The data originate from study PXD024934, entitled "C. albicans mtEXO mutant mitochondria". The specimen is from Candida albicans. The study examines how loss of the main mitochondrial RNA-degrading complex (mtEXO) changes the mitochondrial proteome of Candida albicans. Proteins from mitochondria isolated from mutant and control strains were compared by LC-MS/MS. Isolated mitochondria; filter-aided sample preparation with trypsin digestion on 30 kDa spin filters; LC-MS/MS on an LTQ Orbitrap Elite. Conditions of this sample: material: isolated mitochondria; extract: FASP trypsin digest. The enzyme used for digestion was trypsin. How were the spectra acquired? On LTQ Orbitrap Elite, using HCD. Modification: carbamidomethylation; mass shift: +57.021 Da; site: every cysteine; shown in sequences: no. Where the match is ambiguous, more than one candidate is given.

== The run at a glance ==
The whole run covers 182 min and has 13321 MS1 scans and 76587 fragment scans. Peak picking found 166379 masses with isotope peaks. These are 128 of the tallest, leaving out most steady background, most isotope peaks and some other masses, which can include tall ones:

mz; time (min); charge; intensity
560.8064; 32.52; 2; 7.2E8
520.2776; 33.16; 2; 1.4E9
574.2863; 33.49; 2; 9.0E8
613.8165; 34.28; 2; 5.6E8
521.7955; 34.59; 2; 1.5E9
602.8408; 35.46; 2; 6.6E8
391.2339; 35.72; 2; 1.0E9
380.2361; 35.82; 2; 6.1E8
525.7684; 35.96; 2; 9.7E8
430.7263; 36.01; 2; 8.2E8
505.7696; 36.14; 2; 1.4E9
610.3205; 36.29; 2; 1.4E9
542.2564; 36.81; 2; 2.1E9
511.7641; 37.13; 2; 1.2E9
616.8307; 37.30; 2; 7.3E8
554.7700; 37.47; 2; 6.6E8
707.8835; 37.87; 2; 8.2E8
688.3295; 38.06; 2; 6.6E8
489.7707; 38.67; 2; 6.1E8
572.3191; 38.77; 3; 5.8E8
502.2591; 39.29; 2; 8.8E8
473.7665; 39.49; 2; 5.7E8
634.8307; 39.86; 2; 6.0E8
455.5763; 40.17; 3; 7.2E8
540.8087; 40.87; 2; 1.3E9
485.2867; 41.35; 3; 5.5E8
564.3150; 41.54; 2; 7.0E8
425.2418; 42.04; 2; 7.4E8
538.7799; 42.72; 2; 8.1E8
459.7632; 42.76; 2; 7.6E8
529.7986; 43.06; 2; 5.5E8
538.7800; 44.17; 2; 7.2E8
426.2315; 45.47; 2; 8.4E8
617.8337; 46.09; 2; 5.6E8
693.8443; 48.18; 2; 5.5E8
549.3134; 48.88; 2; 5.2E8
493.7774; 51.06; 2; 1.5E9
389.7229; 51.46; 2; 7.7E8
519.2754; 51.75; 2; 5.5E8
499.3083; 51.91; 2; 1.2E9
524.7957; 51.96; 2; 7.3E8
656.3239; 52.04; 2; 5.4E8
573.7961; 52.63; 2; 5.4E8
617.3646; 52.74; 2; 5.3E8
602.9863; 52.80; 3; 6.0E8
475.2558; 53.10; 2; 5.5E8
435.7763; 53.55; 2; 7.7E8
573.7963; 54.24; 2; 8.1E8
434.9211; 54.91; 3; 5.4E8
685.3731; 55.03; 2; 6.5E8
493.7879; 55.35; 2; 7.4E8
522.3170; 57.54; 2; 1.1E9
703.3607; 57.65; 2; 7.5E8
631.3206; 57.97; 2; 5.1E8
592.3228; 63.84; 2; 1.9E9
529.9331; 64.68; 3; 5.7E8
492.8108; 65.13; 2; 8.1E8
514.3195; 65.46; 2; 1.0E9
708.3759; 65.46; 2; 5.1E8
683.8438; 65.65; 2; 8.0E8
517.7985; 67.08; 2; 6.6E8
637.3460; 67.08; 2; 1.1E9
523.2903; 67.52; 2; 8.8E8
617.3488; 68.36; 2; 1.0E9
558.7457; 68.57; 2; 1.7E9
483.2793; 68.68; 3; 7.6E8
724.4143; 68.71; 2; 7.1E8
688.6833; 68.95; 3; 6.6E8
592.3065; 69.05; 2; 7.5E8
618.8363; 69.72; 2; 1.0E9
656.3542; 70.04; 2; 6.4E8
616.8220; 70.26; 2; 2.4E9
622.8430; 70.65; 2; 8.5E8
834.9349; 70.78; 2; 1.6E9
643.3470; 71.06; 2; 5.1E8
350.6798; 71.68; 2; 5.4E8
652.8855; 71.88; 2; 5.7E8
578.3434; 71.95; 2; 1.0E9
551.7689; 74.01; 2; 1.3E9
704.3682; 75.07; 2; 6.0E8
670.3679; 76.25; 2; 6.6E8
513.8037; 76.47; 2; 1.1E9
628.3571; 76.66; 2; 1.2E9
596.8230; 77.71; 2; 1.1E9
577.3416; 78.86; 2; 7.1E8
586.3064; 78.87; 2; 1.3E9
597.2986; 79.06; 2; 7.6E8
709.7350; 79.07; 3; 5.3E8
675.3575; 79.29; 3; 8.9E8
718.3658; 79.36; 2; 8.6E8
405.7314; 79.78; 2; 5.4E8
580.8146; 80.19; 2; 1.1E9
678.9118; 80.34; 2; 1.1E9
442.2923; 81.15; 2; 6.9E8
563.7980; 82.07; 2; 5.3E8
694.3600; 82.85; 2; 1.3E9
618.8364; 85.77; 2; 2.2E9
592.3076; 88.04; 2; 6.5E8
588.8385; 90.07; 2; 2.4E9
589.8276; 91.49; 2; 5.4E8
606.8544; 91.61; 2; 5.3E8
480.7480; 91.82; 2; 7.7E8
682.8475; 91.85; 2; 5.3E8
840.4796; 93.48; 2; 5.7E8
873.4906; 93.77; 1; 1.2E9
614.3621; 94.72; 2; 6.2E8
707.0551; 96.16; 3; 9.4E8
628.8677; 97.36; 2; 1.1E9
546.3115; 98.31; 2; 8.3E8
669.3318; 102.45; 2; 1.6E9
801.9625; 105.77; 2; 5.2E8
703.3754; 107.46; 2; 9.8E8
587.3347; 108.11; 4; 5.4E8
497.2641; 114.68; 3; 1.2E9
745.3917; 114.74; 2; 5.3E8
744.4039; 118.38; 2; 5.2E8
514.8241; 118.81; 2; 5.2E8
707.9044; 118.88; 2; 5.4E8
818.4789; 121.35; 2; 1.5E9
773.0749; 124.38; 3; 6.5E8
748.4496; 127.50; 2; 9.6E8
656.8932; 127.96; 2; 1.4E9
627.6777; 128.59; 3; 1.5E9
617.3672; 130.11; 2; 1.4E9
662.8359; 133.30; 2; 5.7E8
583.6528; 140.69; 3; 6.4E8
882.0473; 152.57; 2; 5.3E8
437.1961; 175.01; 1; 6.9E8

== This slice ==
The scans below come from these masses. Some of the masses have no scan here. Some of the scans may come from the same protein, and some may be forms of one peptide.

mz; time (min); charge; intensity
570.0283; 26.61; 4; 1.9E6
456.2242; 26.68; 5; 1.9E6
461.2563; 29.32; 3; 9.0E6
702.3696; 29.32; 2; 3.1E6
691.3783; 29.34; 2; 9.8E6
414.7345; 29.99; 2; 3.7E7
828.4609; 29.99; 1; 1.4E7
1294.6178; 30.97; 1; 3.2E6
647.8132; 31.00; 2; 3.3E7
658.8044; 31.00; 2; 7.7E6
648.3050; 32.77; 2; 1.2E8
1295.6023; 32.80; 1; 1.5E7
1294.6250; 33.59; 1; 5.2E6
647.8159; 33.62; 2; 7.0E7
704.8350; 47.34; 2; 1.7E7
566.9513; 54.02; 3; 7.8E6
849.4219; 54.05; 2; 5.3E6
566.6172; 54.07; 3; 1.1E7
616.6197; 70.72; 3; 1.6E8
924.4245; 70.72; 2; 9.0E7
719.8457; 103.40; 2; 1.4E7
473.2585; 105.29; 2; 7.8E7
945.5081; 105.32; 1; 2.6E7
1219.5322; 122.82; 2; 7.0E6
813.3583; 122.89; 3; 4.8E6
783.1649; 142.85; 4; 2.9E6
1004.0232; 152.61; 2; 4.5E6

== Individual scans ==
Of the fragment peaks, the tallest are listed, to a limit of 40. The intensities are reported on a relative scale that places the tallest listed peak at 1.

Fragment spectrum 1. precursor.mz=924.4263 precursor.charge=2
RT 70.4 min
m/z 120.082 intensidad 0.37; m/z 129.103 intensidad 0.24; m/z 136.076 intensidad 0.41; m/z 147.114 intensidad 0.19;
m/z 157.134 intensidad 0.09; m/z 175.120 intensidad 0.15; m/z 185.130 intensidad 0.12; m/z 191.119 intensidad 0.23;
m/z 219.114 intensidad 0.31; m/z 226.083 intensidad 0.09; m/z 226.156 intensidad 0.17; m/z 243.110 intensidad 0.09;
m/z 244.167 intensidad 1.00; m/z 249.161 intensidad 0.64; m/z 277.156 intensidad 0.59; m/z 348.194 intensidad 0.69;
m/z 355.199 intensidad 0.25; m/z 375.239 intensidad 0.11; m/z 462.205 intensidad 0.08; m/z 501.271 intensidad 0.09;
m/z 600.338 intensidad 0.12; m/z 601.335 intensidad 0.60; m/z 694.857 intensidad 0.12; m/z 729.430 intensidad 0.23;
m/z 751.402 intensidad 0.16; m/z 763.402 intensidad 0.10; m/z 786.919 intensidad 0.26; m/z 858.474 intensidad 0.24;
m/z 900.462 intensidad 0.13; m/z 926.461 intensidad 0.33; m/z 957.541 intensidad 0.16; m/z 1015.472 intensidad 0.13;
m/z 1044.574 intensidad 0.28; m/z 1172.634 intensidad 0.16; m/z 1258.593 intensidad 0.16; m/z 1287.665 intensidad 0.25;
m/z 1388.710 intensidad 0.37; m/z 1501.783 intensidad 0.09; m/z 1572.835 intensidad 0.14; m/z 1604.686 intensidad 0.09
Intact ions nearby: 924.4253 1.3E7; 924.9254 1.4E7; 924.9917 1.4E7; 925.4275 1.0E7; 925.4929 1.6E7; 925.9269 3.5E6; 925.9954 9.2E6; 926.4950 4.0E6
Ion assignments:
mz,ion
120.08,immonium F
129.10,y(1)-H2O
136.08,immonium Y
147.11,y(1)
191.12,a(2)
219.11,b(2)
226.16,y(2)-H2O
244.17,y(2)
355.20,y(3)-H2O
462.21,b(4)
501.27,y(4)
600.34,y(5)
763.40,y(6)
900.46,y(7)
1258.59,y(10)
1604.69,b(13)
Sequence: FAENQGWDHYVQEPK [almost certain]
Protein: NADH dehydrogenase [ubiquinone] iron-sulfur protein 4, mitochondrial (CAALFM_C101010WA, A0A1D8PCD3)
Probably co-isolated: YIALTDQSVEKPESLR, 2+, precursor 924.99. Ions: y(1) 175.12, b(2) 277.16, b(3) 348.19, y(3) 375.24, y(5) 601.34, y(6) 729.43, y(7) 858.47, y(8) 957.54, y(9) 1044.57, y(10) 1172.63, y(11) 1287.67, y(12) 1388.71, y(14) 1572.84

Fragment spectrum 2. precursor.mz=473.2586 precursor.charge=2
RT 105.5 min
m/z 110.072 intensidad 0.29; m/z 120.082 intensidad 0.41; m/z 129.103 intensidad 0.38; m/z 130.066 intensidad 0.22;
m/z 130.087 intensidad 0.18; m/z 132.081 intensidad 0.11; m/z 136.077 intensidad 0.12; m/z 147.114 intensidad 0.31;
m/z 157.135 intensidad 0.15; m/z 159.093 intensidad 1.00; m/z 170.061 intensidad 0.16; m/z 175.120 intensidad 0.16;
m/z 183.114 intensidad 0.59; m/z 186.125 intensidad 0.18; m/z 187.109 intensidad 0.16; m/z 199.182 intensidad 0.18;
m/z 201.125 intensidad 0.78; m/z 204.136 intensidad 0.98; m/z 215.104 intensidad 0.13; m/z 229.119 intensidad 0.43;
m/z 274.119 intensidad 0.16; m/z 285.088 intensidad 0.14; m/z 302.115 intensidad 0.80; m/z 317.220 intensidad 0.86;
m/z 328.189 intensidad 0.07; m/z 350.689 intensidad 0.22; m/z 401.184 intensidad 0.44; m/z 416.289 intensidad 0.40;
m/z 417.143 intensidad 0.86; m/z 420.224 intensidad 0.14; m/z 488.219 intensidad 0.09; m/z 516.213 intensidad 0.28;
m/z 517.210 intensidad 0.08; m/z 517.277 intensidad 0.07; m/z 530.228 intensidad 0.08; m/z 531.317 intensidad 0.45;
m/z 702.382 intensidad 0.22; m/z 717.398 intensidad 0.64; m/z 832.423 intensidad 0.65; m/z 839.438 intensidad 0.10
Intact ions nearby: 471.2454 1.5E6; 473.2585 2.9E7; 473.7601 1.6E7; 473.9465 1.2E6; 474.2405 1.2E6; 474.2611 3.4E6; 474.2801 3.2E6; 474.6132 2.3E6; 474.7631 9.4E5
Ion assignments:
mz,ion
129.10,y(1)-H2O
130.09,y(1)-NH3
147.11,y(1)
159.09,immonium W
186.13,y(2)-H2O
187.11,y(2)-NH3
201.13,a(2)
204.14,y(2)
215.10,internal DV
229.12,b(2)
274.12,internal DW-CO
302.12,internal DW
317.22,y(3)
328.19,internal DVL
350.69,y(6)-NH3++
401.18,internal WDV
416.29,y(4)
417.14,internal DWD
516.21,internal DWDV
530.23,b(4)
531.32,y(5)
717.40,y(6)
832.42,y(7)
Sequence: LDWDVLGK [almost certain]
Protein: NADH dehydrogenase [ubiquinone] iron-sulfur protein 4, mitochondrial (CAALFM_C101010WA, A0A1D8PCD3)

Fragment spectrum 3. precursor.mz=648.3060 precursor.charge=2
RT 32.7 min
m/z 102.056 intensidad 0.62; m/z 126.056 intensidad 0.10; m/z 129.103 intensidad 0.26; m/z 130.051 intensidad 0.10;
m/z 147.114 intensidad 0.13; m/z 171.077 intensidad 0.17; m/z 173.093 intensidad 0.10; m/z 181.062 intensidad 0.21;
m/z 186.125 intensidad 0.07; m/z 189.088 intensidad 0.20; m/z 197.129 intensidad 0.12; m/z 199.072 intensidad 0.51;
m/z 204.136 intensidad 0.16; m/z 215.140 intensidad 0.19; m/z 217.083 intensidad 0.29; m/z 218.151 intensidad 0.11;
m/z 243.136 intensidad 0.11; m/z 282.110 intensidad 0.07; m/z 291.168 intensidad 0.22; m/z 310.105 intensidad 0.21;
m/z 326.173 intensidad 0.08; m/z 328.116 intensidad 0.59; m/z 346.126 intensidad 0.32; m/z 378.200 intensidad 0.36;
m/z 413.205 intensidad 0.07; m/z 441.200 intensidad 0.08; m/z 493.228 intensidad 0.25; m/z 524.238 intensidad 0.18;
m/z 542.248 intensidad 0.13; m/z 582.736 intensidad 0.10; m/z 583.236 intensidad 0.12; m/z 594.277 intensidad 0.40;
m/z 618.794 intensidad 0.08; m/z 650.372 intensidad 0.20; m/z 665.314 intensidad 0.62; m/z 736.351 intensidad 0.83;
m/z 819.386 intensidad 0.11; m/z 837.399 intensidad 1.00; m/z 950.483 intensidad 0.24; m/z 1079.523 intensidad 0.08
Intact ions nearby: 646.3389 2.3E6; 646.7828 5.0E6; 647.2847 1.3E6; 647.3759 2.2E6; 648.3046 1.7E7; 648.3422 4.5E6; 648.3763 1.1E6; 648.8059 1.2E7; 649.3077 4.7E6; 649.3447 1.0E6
Ion assignments:
mz,ion
102.06,a(1)
129.10,y(1)-H2O
147.11,y(1)
173.09,internal TA
186.13,y(2)-H2O
189.09,a(2)
197.13,internal LT-H2O
199.07,b(2)-H2O
204.14,y(2)
215.14,internal LT
217.08,b(2)
243.14,internal EL
291.17,y(3)
328.12,b(3)-H2O
346.13,b(3)
378.20,y(4)
441.20,b(4)-H2O
493.23,y(5)
542.25,b(5)-H2O
594.28,y(6)
665.31,y(7)
736.35,y(8)
819.39,y(9)-H2O
837.40,y(9)
950.48,y(10)
1079.52,y(11)
Sequence: Q(deam)SELTAATDSSGK [almost certain]
Protein: NADH dehydrogenase [ubiquinone] iron-sulfur protein 4, mitochondrial (CAALFM_C101010WA, A0A1D8PCD3)

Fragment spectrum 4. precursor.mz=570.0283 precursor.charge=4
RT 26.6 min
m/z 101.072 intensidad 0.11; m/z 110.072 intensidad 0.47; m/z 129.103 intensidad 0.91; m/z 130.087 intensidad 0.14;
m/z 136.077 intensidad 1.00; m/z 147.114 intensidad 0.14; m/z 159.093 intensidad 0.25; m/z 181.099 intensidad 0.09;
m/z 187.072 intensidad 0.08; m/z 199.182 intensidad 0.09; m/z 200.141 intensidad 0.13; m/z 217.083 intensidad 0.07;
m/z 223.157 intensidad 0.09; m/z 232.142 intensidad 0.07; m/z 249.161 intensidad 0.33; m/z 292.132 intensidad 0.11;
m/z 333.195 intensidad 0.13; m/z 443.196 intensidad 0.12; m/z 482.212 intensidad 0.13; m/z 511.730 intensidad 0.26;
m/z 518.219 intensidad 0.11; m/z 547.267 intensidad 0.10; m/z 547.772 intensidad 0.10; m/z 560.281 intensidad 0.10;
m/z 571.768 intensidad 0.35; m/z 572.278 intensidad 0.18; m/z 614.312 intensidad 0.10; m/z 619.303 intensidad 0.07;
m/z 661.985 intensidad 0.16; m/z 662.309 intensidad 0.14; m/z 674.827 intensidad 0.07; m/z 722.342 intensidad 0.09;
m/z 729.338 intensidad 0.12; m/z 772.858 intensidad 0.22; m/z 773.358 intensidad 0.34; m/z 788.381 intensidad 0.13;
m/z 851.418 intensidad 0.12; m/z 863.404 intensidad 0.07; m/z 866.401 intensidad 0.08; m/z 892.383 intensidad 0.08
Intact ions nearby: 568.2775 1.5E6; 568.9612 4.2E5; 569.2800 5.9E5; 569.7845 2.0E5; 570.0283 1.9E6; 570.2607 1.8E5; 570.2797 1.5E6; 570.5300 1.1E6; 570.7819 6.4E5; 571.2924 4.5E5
Ion assignments:
mz,ion
101.07,immonium Q
110.07,immonium H
129.10,y(1)-H2O
130.09,y(1)-NH3
136.08,immonium Y
147.11,y(1)
159.09,immonium W
200.14,internal AK
249.16,a(2)
292.13,internal YQ
333.20,y(2)
614.31,y(5)
729.34,y(6)
772.86,y(14)++
773.36,y(14)++ isotope
866.40,y(7)
Sequence: IYQEAKPATQSGHHN(deam)GSHWK [highly likely]
Protein: NADH dehydrogenase [ubiquinone] iron-sulfur protein 4, mitochondrial (CAALFM_C101010WA, A0A1D8PCD3)

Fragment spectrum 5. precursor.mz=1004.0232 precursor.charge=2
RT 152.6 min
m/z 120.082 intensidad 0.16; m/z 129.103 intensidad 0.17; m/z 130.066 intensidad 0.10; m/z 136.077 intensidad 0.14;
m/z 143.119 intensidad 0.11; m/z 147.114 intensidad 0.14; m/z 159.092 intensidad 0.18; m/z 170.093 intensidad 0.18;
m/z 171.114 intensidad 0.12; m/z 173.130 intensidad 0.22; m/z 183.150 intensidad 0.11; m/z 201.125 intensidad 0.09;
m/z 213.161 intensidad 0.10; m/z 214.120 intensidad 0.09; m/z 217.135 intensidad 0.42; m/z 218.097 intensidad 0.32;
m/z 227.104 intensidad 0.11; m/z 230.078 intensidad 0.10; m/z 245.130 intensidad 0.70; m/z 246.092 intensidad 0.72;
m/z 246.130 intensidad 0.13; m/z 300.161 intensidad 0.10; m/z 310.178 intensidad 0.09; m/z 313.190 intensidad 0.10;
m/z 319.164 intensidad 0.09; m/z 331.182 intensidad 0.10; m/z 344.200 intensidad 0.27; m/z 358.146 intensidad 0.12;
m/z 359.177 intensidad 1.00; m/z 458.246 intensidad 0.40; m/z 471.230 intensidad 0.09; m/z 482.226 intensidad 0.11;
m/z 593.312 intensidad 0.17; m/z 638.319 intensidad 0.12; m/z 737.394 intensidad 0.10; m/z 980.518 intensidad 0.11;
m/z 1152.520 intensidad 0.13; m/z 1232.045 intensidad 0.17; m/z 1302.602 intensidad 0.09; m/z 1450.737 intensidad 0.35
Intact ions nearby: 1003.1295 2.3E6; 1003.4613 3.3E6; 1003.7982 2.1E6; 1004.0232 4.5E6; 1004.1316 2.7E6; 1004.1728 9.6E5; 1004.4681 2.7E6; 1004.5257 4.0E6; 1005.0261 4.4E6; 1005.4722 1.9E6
Ion assignments:
mz,ion
129.10,y(1)-H2O
136.08,immonium Y
143.12,internal IG-CO
147.11,y(1)
171.11,internal IG
213.16,internal IV
218.10,a(2)
227.10,internal PE
246.09,b(2)
319.16,y(3)
331.18,a(3)
358.15,internal PEM
359.18,b(3)
458.25,b(4)
471.23,internal PEMI
482.23,y(4)
638.32,y(6)
737.39,y(7)
980.52,y(10)
1450.74,y(14)
Sequence: NMIVVPEMIGSVVGVYN(deam)GK [highly likely]
Protein: Small ribosomal subunit protein uS19 (RPS15, A0A1D8PK22)

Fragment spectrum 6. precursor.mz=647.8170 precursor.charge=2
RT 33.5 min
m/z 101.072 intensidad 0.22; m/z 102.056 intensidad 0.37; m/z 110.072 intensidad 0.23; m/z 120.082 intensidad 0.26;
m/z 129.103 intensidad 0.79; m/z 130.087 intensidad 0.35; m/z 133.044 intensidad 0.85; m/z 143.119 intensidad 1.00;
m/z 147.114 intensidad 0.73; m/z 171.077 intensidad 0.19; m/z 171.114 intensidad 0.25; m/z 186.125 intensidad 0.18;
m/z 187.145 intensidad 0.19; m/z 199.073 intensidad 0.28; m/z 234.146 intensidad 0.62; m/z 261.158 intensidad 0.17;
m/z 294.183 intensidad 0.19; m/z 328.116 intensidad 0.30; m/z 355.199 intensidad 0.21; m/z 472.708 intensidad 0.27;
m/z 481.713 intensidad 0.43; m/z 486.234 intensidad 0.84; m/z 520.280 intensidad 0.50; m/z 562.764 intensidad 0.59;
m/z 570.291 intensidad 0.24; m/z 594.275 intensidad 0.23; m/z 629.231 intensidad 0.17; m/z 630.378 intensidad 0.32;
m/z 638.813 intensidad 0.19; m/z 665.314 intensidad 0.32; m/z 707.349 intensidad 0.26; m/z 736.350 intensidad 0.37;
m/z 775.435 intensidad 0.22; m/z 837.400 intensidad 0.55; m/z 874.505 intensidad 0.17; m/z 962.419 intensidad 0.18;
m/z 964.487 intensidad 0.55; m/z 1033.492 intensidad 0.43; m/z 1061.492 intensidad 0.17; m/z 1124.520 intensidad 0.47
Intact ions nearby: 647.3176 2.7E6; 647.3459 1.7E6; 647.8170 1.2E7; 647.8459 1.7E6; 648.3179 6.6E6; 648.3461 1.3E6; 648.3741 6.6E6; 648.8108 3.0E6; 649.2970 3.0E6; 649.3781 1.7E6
Relative to scan 3, this peptide measures about 0.98 Da lighter. The peaks in common include that scan's y(1), y(6), y(7), y(8) and y(9).
Ion assignments:
mz,ion
101.07,a(1)
102.06,immonium E
129.10,y(1)-H2O
130.09,y(1)-NH3
147.11,y(1)
186.13,y(2)-H2O
199.07,b(2)-NH3
328.12,b(3)-NH3
594.28,y(6)
638.81,p-H2O++
665.31,y(7)
736.35,y(8)
837.40,y(9)
Sequence: QSELTAATDSSGK [highly likely]
Protein: NADH dehydrogenase [ubiquinone] iron-sulfur protein 4, mitochondrial (CAALFM_C101010WA, A0A1D8PCD3)

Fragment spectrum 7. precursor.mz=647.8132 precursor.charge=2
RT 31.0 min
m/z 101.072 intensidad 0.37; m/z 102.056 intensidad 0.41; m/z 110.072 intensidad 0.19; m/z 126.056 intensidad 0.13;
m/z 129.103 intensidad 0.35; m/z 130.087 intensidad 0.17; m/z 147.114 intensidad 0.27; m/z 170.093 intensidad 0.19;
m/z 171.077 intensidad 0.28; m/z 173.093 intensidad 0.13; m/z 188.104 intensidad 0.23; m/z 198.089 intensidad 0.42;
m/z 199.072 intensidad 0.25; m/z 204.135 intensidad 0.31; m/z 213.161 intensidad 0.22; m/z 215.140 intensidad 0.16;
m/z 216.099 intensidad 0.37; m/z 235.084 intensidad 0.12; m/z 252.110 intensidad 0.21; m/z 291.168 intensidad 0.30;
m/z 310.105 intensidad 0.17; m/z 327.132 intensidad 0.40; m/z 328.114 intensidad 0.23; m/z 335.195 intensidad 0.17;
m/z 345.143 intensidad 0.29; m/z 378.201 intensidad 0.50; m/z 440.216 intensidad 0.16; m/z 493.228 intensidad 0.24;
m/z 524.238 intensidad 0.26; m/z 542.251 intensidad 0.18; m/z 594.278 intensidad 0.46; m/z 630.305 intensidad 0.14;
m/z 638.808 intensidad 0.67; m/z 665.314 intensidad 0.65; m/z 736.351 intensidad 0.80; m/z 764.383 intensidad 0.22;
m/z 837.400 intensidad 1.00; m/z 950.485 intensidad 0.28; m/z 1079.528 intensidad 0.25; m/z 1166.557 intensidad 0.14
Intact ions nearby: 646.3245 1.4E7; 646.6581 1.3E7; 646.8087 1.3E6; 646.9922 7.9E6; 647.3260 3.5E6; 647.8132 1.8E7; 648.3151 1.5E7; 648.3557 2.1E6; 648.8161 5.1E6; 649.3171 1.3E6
Same precursor as scan 6, but 2 min earlier. The peaks in common include scan 6's y(1), y(6), y(7), y(8) and y(9).
Ion assignments:
mz,ion
101.07,a(1)
102.06,immonium E
129.10,y(1)-H2O
130.09,y(1)-NH3
147.11,y(1)
173.09,internal TA
188.10,a(2)
198.09,b(2)-H2O
199.07,b(2)-NH3
204.14,y(2)
215.14,internal LT
216.10,b(2)
291.17,y(3)
327.13,b(3)-H2O
328.11,b(3)-NH3
345.14,b(3)
378.20,y(4)
440.22,b(4)-H2O
493.23,y(5)
542.25,b(5)-NH3
594.28,y(6)
638.81,p-H2O++
665.31,y(7)
736.35,y(8)
837.40,y(9)
950.49,y(10)
1079.53,y(11)
1166.56,y(12)
Sequence: QSELTAATDSSGK [almost certain]
Protein: NADH dehydrogenase [ubiquinone] iron-sulfur protein 4, mitochondrial (CAALFM_C101010WA, A0A1D8PCD3)

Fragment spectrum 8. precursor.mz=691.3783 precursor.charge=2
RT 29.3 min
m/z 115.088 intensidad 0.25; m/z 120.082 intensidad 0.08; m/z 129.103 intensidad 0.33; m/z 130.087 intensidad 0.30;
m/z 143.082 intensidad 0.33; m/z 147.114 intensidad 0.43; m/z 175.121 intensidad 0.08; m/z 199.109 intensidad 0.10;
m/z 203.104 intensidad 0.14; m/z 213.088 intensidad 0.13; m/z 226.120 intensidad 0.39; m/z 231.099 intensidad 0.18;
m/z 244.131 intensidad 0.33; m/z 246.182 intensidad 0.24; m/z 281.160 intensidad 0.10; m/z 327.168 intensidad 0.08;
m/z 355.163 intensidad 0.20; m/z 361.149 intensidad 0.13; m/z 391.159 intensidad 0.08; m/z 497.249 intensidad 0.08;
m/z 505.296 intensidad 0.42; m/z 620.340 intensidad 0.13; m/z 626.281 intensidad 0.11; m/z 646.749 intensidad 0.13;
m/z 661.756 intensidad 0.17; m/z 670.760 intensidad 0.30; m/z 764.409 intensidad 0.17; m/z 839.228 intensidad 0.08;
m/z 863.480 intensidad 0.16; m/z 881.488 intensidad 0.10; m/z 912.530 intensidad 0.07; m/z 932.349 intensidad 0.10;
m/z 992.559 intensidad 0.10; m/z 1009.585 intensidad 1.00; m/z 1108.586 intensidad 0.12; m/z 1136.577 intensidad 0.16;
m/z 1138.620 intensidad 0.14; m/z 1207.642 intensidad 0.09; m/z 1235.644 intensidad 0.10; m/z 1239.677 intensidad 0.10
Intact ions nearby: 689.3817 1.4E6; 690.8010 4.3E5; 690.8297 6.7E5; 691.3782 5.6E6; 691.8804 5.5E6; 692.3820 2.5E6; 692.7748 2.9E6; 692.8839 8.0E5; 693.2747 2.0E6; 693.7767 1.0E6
Ion assignments:
mz,ion
115.09,a(2)
129.10,y(1)-H2O
130.09,y(1)-NH3
143.08,b(2)
147.11,y(1)
203.10,internal TE-CO
213.09,internal TE-H2O
226.12,b(3)-H2O
231.10,internal TE
244.13,b(3)
246.18,y(2)
355.16,b(4)-H2O
497.25,internal PNER
505.30,y(9)++
620.34,y(11)++
912.53,y(8)
992.56,y(9)-NH3
1009.59,y(9)
1108.59,a(11)
1136.58,b(11)
1138.62,y(10)
1207.64,a(12)
1235.64,b(12)
1239.68,y(11)
Sequence: AATEPNERPAVVK [almost certain]
Protein: Small ribosomal subunit protein uS19 (RPS15, A0A1D8PK22)

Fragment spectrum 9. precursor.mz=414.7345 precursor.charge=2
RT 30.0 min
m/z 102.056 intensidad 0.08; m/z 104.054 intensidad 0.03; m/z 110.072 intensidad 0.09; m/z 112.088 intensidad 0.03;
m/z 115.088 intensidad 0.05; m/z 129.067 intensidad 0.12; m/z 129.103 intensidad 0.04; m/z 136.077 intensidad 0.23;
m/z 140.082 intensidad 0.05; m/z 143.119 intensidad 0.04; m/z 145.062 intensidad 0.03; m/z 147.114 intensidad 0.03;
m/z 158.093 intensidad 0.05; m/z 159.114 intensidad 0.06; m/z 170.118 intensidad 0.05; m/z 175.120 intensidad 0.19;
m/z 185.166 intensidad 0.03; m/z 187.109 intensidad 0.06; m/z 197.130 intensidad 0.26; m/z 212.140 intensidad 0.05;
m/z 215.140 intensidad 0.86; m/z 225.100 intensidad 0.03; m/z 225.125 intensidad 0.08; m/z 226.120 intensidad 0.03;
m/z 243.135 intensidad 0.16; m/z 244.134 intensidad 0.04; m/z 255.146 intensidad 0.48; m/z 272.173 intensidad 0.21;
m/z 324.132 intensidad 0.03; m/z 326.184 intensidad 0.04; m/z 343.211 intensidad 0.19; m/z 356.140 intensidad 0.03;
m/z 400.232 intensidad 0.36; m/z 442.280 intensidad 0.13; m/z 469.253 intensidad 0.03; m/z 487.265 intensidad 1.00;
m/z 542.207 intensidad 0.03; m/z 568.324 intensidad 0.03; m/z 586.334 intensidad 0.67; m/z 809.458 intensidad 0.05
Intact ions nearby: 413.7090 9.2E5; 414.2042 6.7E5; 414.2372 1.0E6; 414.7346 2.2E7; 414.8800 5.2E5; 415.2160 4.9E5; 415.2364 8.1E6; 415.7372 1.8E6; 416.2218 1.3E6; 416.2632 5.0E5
Ion assignments:
mz,ion
102.06,a(1)
112.09,immonium R-NH3
129.07,internal GA
145.06,internal SG
158.09,y(1)-NH3
159.11,internal VS-CO
175.12,y(1)
187.11,internal VS
215.14,a(2)
225.13,b(2)-H2O
226.12,internal GAP
243.14,b(2)
244.13,y(5)++
255.15,y(2)-NH3
272.17,y(2)
326.18,y(3)-NH3
343.21,y(3)
400.23,y(4)
469.25,y(5)-H2O
487.27,y(5)
568.32,y(6)-H2O
586.33,y(6)
Sequence: EIVSGAPR [almost certain]
Protein: NADH dehydrogenase [ubiquinone] iron-sulfur protein 4, mitochondrial (CAALFM_C101010WA, A0A1D8PCD3)

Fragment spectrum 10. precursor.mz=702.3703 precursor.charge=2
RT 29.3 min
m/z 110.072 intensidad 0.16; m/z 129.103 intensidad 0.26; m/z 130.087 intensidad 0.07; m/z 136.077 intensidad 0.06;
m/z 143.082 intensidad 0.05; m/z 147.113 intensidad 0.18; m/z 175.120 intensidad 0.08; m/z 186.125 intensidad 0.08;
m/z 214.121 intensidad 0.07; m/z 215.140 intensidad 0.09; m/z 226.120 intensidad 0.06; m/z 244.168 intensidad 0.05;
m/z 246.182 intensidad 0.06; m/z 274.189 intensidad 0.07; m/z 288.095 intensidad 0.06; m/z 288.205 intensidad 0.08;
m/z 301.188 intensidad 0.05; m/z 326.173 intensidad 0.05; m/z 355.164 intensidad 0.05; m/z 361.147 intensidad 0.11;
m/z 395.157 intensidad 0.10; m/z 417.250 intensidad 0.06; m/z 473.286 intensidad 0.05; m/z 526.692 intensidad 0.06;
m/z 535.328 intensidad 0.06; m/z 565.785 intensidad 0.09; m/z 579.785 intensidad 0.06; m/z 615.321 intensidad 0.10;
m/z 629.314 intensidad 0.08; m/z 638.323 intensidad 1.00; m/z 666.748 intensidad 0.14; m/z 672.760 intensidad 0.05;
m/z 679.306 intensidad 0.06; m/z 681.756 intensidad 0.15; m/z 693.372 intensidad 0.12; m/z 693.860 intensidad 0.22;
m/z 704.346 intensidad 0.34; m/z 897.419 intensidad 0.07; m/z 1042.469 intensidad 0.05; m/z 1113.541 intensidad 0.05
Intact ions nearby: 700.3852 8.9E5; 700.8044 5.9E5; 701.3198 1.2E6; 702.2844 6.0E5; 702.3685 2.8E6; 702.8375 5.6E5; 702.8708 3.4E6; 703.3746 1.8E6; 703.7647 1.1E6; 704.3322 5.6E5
Ion assignments:
mz,ion
129.10,y(1)-H2O
130.09,y(1)-NH3
143.08,b(2)
147.11,y(1)
226.12,b(3)-H2O
246.18,y(2)
395.16,b(4)
579.79,b(11)++
629.31,b(12)++
693.37,p-H2O++
693.86,p-NH3++
1042.47,b(10)-NH3
Sequence: AATEPNERPAVVK with a sodium ion in place of a proton (+21.982 Da) (unlocalised) [about even]
Protein: Small ribosomal subunit protein uS19 (RPS15, A0A1D8PK22), if the peptide is right

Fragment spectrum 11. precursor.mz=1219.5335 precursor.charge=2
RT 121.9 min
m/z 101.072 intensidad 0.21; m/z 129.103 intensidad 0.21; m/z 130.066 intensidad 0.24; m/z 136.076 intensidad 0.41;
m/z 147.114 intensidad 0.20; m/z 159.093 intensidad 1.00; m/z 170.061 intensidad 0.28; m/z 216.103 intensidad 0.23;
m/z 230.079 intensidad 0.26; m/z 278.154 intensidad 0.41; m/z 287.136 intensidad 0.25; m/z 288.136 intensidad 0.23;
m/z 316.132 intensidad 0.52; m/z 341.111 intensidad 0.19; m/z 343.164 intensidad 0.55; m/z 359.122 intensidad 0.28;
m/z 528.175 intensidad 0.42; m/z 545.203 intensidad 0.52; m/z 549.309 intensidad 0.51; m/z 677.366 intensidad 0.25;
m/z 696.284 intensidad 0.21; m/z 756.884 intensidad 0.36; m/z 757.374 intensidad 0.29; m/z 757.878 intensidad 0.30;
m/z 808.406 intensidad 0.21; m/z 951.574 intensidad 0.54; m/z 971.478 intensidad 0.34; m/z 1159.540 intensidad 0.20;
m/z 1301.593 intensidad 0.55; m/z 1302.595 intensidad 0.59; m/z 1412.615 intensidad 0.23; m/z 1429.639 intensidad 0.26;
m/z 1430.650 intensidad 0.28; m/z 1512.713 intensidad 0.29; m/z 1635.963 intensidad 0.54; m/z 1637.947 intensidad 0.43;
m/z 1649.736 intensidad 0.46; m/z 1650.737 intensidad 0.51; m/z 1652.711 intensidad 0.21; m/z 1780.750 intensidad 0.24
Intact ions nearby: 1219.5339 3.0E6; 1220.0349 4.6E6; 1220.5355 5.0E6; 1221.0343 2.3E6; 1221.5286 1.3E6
Ion assignments:
mz,ion
101.07,immonium Q
129.10,y(1)-H2O
136.08,immonium Y
147.11,y(1)
159.09,immonium W
230.08,internal ND
278.15,y(2)
287.14,internal QGT
288.14,a(2)
316.13,b(2)
341.11,internal END-H2O
343.16,internal NDL
359.12,internal END
528.18,b(4)-NH3
545.20,b(4)
549.31,y(5)
677.37,y(6)
808.41,y(7)
971.48,y(8)
1301.59,y(12)
1302.60,y(12) isotope
1412.62,y(13)-NH3
1429.64,y(13)
1430.65,y(13) isotope
1649.74,y(15)
1650.74,y(15) isotope
1780.75,y(16)
Sequence: WENDLMGYQGSADYMQGTIMK [almost certain]
Protein: NADH dehydrogenase [ubiquinone] iron-sulfur protein 4, mitochondrial (CAALFM_C101010WA, A0A1D8PCD3)

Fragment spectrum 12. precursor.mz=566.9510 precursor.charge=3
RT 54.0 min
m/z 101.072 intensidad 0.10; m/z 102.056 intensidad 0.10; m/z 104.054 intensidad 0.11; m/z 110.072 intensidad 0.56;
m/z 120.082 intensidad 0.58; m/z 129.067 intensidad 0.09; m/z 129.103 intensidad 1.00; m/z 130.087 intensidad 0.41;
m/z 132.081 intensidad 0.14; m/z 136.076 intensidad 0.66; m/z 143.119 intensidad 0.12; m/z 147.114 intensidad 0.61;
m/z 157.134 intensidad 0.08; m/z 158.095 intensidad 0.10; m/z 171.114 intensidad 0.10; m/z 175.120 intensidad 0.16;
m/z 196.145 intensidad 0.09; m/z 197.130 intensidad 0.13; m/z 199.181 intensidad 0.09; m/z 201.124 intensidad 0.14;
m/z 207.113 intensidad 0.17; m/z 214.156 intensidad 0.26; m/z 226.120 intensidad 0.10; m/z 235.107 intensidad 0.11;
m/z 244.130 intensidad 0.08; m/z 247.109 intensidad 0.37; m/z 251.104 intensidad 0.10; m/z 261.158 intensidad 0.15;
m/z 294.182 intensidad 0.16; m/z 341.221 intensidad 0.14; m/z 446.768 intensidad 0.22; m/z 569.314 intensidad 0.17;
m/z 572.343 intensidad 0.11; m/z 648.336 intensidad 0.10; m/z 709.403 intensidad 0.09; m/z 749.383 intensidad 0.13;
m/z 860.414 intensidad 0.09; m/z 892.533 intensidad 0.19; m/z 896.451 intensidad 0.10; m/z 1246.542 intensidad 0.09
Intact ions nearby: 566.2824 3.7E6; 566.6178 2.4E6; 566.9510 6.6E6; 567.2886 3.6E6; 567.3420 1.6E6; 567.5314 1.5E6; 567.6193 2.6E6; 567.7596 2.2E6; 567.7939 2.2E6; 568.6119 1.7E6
Ion assignments:
mz,ion
110.07,immonium H
120.08,immonium F
129.10,y(1)-H2O
130.09,y(1)-NH3
136.08,immonium Y
147.11,y(1)
226.12,b(2)-H2O
244.13,b(2)
572.34,y(6)
709.40,y(7)
Sequence: KDYSANFYHSAGPLK at M+1 [more likely than not]
Protein: NADH dehydrogenase [ubiquinone] iron-sulfur protein 4, mitochondrial (CAALFM_C101010WA, A0A1D8PCD3), if the peptide is right

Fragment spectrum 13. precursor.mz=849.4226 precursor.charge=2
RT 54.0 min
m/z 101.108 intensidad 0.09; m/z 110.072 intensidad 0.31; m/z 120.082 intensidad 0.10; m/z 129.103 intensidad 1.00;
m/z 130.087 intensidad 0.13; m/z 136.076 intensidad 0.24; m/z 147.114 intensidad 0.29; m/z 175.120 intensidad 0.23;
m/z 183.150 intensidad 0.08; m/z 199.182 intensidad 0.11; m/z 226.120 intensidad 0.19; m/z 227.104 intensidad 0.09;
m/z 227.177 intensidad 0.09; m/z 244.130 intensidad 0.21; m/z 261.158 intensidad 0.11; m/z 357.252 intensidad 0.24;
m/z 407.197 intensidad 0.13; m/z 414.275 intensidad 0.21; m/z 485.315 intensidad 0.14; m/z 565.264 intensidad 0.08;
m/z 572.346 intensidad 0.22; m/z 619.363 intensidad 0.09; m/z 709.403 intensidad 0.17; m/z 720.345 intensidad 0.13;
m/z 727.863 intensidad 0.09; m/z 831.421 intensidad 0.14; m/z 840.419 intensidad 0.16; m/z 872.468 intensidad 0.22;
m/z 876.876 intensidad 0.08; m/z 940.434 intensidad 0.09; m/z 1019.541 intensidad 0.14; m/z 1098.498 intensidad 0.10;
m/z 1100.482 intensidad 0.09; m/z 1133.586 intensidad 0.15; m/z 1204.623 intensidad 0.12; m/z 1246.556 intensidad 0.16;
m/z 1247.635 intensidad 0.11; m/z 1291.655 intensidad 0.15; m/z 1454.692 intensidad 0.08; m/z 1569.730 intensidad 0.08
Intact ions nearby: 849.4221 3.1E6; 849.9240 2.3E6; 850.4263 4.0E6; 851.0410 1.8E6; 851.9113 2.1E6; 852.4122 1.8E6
Ion assignments:
mz,ion
101.11,a(1)
110.07,immonium H
120.08,immonium F
129.10,y(1)-H2O
130.09,y(1)-NH3
136.08,immonium Y
147.11,y(1)
226.12,b(2)-H2O
227.10,b(2)-NH3
244.13,b(2)
357.25,y(3)
407.20,b(3)
414.28,y(4)
485.32,y(5)
565.26,b(5)
572.35,y(6)
709.40,y(7)
727.86,y(13)++
840.42,p-H2O++
872.47,y(8)
1019.54,y(9)
1133.59,y(10)
1204.62,y(11)
1291.66,y(12)
1569.73,y(14)
Sequence: KDYSANFYHSAGPLK [almost certain]
Protein: NADH dehydrogenase [ubiquinone] iron-sulfur protein 4, mitochondrial (CAALFM_C101010WA, A0A1D8PCD3)

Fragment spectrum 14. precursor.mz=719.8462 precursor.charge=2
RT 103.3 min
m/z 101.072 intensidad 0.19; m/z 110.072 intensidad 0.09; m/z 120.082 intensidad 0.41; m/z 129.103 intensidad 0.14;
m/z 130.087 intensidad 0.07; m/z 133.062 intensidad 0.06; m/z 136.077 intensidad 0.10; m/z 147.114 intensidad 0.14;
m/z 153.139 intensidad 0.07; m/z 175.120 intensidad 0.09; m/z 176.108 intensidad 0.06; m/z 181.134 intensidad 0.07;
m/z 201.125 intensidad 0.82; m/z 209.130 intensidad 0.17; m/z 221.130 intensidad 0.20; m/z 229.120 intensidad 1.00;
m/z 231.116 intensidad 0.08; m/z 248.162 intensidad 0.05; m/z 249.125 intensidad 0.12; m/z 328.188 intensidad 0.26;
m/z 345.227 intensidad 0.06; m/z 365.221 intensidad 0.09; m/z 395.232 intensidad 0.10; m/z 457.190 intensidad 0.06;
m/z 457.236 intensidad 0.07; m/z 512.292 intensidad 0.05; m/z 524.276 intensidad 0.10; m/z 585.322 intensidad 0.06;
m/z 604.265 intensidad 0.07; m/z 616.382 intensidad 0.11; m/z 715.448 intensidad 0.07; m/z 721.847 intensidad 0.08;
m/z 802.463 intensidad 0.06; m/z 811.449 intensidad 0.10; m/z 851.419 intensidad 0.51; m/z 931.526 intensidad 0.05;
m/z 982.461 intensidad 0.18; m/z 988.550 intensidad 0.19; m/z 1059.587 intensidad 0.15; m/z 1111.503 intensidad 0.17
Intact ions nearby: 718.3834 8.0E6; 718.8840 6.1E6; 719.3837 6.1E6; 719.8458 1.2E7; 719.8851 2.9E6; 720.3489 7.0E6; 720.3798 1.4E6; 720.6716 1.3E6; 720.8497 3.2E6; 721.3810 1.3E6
Ion assignments:
mz,ion
120.08,immonium F
129.10,y(1)-H2O
130.09,y(1)-NH3
147.11,y(1)
201.13,a(2)
221.13,internal FT-CO
229.12,b(2)
231.12,internal FT-H2O
248.16,y(2)
249.13,internal FT
328.19,b(3)
395.23,y(3)
457.24,b(4)
524.28,y(4)
604.27,internal PTEEF
851.42,y(7)
982.46,y(8)
1111.50,y(9)
Sequence: DLVEMPTEEFTK [almost certain]
Protein: Small ribosomal subunit protein uS19 (RPS15, A0A1D8PK22)

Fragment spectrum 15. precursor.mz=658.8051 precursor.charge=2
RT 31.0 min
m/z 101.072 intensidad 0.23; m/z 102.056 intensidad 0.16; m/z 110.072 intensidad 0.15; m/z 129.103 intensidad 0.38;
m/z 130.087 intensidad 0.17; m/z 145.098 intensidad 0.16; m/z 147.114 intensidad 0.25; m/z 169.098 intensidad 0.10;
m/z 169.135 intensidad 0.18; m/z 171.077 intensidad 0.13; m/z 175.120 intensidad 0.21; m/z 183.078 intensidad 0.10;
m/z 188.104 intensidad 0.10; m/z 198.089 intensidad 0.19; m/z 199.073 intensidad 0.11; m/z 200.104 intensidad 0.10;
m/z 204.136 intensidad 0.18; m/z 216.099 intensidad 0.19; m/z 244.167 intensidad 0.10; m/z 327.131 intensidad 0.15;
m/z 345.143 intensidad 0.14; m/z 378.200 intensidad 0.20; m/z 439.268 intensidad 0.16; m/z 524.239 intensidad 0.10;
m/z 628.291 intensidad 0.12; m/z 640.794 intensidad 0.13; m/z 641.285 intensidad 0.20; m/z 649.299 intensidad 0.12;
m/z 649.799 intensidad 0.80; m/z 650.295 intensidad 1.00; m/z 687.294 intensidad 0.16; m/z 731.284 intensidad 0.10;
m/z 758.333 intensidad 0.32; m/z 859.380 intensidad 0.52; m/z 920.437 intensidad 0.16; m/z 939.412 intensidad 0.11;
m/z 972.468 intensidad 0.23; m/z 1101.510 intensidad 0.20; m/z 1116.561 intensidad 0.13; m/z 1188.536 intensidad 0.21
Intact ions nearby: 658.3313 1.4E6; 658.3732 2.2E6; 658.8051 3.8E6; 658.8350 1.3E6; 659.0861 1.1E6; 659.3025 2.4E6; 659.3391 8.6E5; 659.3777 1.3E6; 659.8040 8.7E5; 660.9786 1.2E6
Relative to scan 6, this peptide measures about 21.98 Da heavier. The peaks in common include that scan's y(1). Moved by the same mass: scan 6's y(7) to 687.29, y(8) to 758.33, y(9) to 859.38.
Ion assignments:
mz,ion
101.07,a(1)
102.06,immonium E
129.10,y(1)-H2O
130.09,y(1)-NH3
147.11,y(1)
188.10,a(2)
198.09,b(2)-H2O
199.07,b(2)-NH3
204.14,y(2)
216.10,b(2)
327.13,b(3)-H2O
345.14,b(3)
378.20,y(4)
649.80,p-H2O++
650.30,p-NH3++
687.29,y(7)
758.33,y(8)
859.38,y(9)
939.41,b(9)
972.47,y(10)
1101.51,y(11)
1188.54,y(12)
Sequence: QSELTAATDSSGK, carrying a sodium ion in place of a proton (+21.982 Da) at an undetermined site [highly likely]
Protein: NADH dehydrogenase [ubiquinone] iron-sulfur protein 4, mitochondrial (CAALFM_C101010WA, A0A1D8PCD3)

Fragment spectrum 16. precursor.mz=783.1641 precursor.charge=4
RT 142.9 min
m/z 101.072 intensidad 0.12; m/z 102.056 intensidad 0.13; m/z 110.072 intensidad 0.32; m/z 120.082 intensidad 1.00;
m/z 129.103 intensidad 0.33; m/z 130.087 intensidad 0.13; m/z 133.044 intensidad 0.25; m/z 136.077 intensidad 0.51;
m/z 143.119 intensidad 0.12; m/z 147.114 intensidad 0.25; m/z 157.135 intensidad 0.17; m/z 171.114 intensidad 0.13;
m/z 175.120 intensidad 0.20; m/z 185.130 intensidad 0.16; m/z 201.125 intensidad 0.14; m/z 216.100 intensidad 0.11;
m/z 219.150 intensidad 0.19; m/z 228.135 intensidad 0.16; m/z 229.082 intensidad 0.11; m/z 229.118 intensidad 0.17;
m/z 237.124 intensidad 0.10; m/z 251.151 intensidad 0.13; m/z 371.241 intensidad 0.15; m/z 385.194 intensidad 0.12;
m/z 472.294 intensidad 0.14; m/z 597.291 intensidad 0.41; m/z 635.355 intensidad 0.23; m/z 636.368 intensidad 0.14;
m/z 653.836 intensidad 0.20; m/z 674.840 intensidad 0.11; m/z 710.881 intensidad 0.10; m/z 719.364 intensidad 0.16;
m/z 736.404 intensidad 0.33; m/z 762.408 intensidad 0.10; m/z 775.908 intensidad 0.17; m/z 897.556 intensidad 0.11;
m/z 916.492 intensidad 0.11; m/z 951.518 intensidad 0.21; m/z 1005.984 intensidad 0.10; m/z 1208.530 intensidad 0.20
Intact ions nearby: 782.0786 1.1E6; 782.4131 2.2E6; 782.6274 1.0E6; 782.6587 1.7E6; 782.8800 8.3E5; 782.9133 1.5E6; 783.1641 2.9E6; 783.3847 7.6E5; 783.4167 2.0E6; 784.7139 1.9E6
Ion assignments:
mz,ion
102.06,immonium E
110.07,immonium H
120.08,immonium F
136.08,immonium Y
143.12,internal LG-CO
171.11,internal LG
175.12,y(1)
201.13,internal TV
216.10,internal NT
219.15,a(2)
228.14,y(4)-NH3++
229.12,internal VE
371.24,y(3)
472.29,y(4)
635.36,y(5)
736.40,y(6)
Sequence: VFNTVEIKPEMVGHYLGEFSITYTPVR at M+3 [about even]
Protein: Small ribosomal subunit protein uS19 (RPS15, A0A1D8PK22), if the peptide is right

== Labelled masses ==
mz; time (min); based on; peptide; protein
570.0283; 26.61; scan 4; IYQEAKPATQSGHHN(deam)GSHWK; CAALFM_C101010WA
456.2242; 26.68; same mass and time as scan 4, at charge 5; IYQEAKPATQSGHHN(deam)GSHWK; CAALFM_C101010WA
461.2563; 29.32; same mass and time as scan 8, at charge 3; AATEPNERPAVVK; RPS15
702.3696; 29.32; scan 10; AATEPNERPAVVK + a sodium ion in place of a proton (+21.982 Da) (site open) (only a guess); RPS15, if the peptide is right
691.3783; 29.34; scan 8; AATEPNERPAVVK; RPS15
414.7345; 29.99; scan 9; EIVSGAPR; CAALFM_C101010WA
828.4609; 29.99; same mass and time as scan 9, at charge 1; EIVSGAPR; CAALFM_C101010WA
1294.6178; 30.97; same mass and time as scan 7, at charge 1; QSELTAATDSSGK; CAALFM_C101010WA
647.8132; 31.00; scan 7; QSELTAATDSSGK; CAALFM_C101010WA
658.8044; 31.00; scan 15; QSELTAATDSSGK + a sodium ion in place of a proton (+21.982 Da) (site open); CAALFM_C101010WA
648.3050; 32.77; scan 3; Q(deam)SELTAATDSSGK; CAALFM_C101010WA
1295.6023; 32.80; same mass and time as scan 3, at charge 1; Q(deam)SELTAATDSSGK; CAALFM_C101010WA
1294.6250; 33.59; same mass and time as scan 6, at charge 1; QSELTAATDSSGK; CAALFM_C101010WA
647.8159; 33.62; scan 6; QSELTAATDSSGK; CAALFM_C101010WA
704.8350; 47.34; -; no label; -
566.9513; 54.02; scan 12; KDYSANFYHSAGPLK at M+1 (uncertain); CAALFM_C101010WA, if the peptide is right
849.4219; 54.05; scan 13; KDYSANFYHSAGPLK; CAALFM_C101010WA
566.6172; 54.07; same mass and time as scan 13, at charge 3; KDYSANFYHSAGPLK; CAALFM_C101010WA
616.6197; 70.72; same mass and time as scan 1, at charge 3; FAENQGWDHYVQEPK; CAALFM_C101010WA
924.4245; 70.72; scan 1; FAENQGWDHYVQEPK; CAALFM_C101010WA
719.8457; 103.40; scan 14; DLVEMPTEEFTK; RPS15
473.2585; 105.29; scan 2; LDWDVLGK; CAALFM_C101010WA
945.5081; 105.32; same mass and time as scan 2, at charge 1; LDWDVLGK; CAALFM_C101010WA
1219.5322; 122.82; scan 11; WENDLMGYQGSADYMQGTIMK; CAALFM_C101010WA
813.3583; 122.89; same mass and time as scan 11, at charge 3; WENDLMGYQGSADYMQGTIMK; CAALFM_C101010WA
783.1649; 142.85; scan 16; VFNTVEIKPEMVGHYLGEFSITYTPVR at M+3 (uncertain); RPS15, if the peptide is right
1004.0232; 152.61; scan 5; NMIVVPEMIGSVVGVYN(deam)GK; RPS15

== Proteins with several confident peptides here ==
- Scans 1, 2, 3, 4, 6, 7, 9, 11, 13 and 15: 7 peptides of NADH dehydrogenase [ubiquinone] iron-sulfur protein 4, mitochondrial (CAALFM_C101010WA, A0A1D8PCD3). These scans cover residues 25-45, 55-82, 86-106, 116-130 and 137-151 of its 156 residues. Scan 12 may belong here too.
- Scans 5, 8 and 14: 3 peptides of Small ribosomal subunit protein uS19 (RPS15, A0A1D8PK22). These scans cover residues 24-35, 65-77 and 82-100 of its 142 residues. Scans 10 and 16 may belong here too.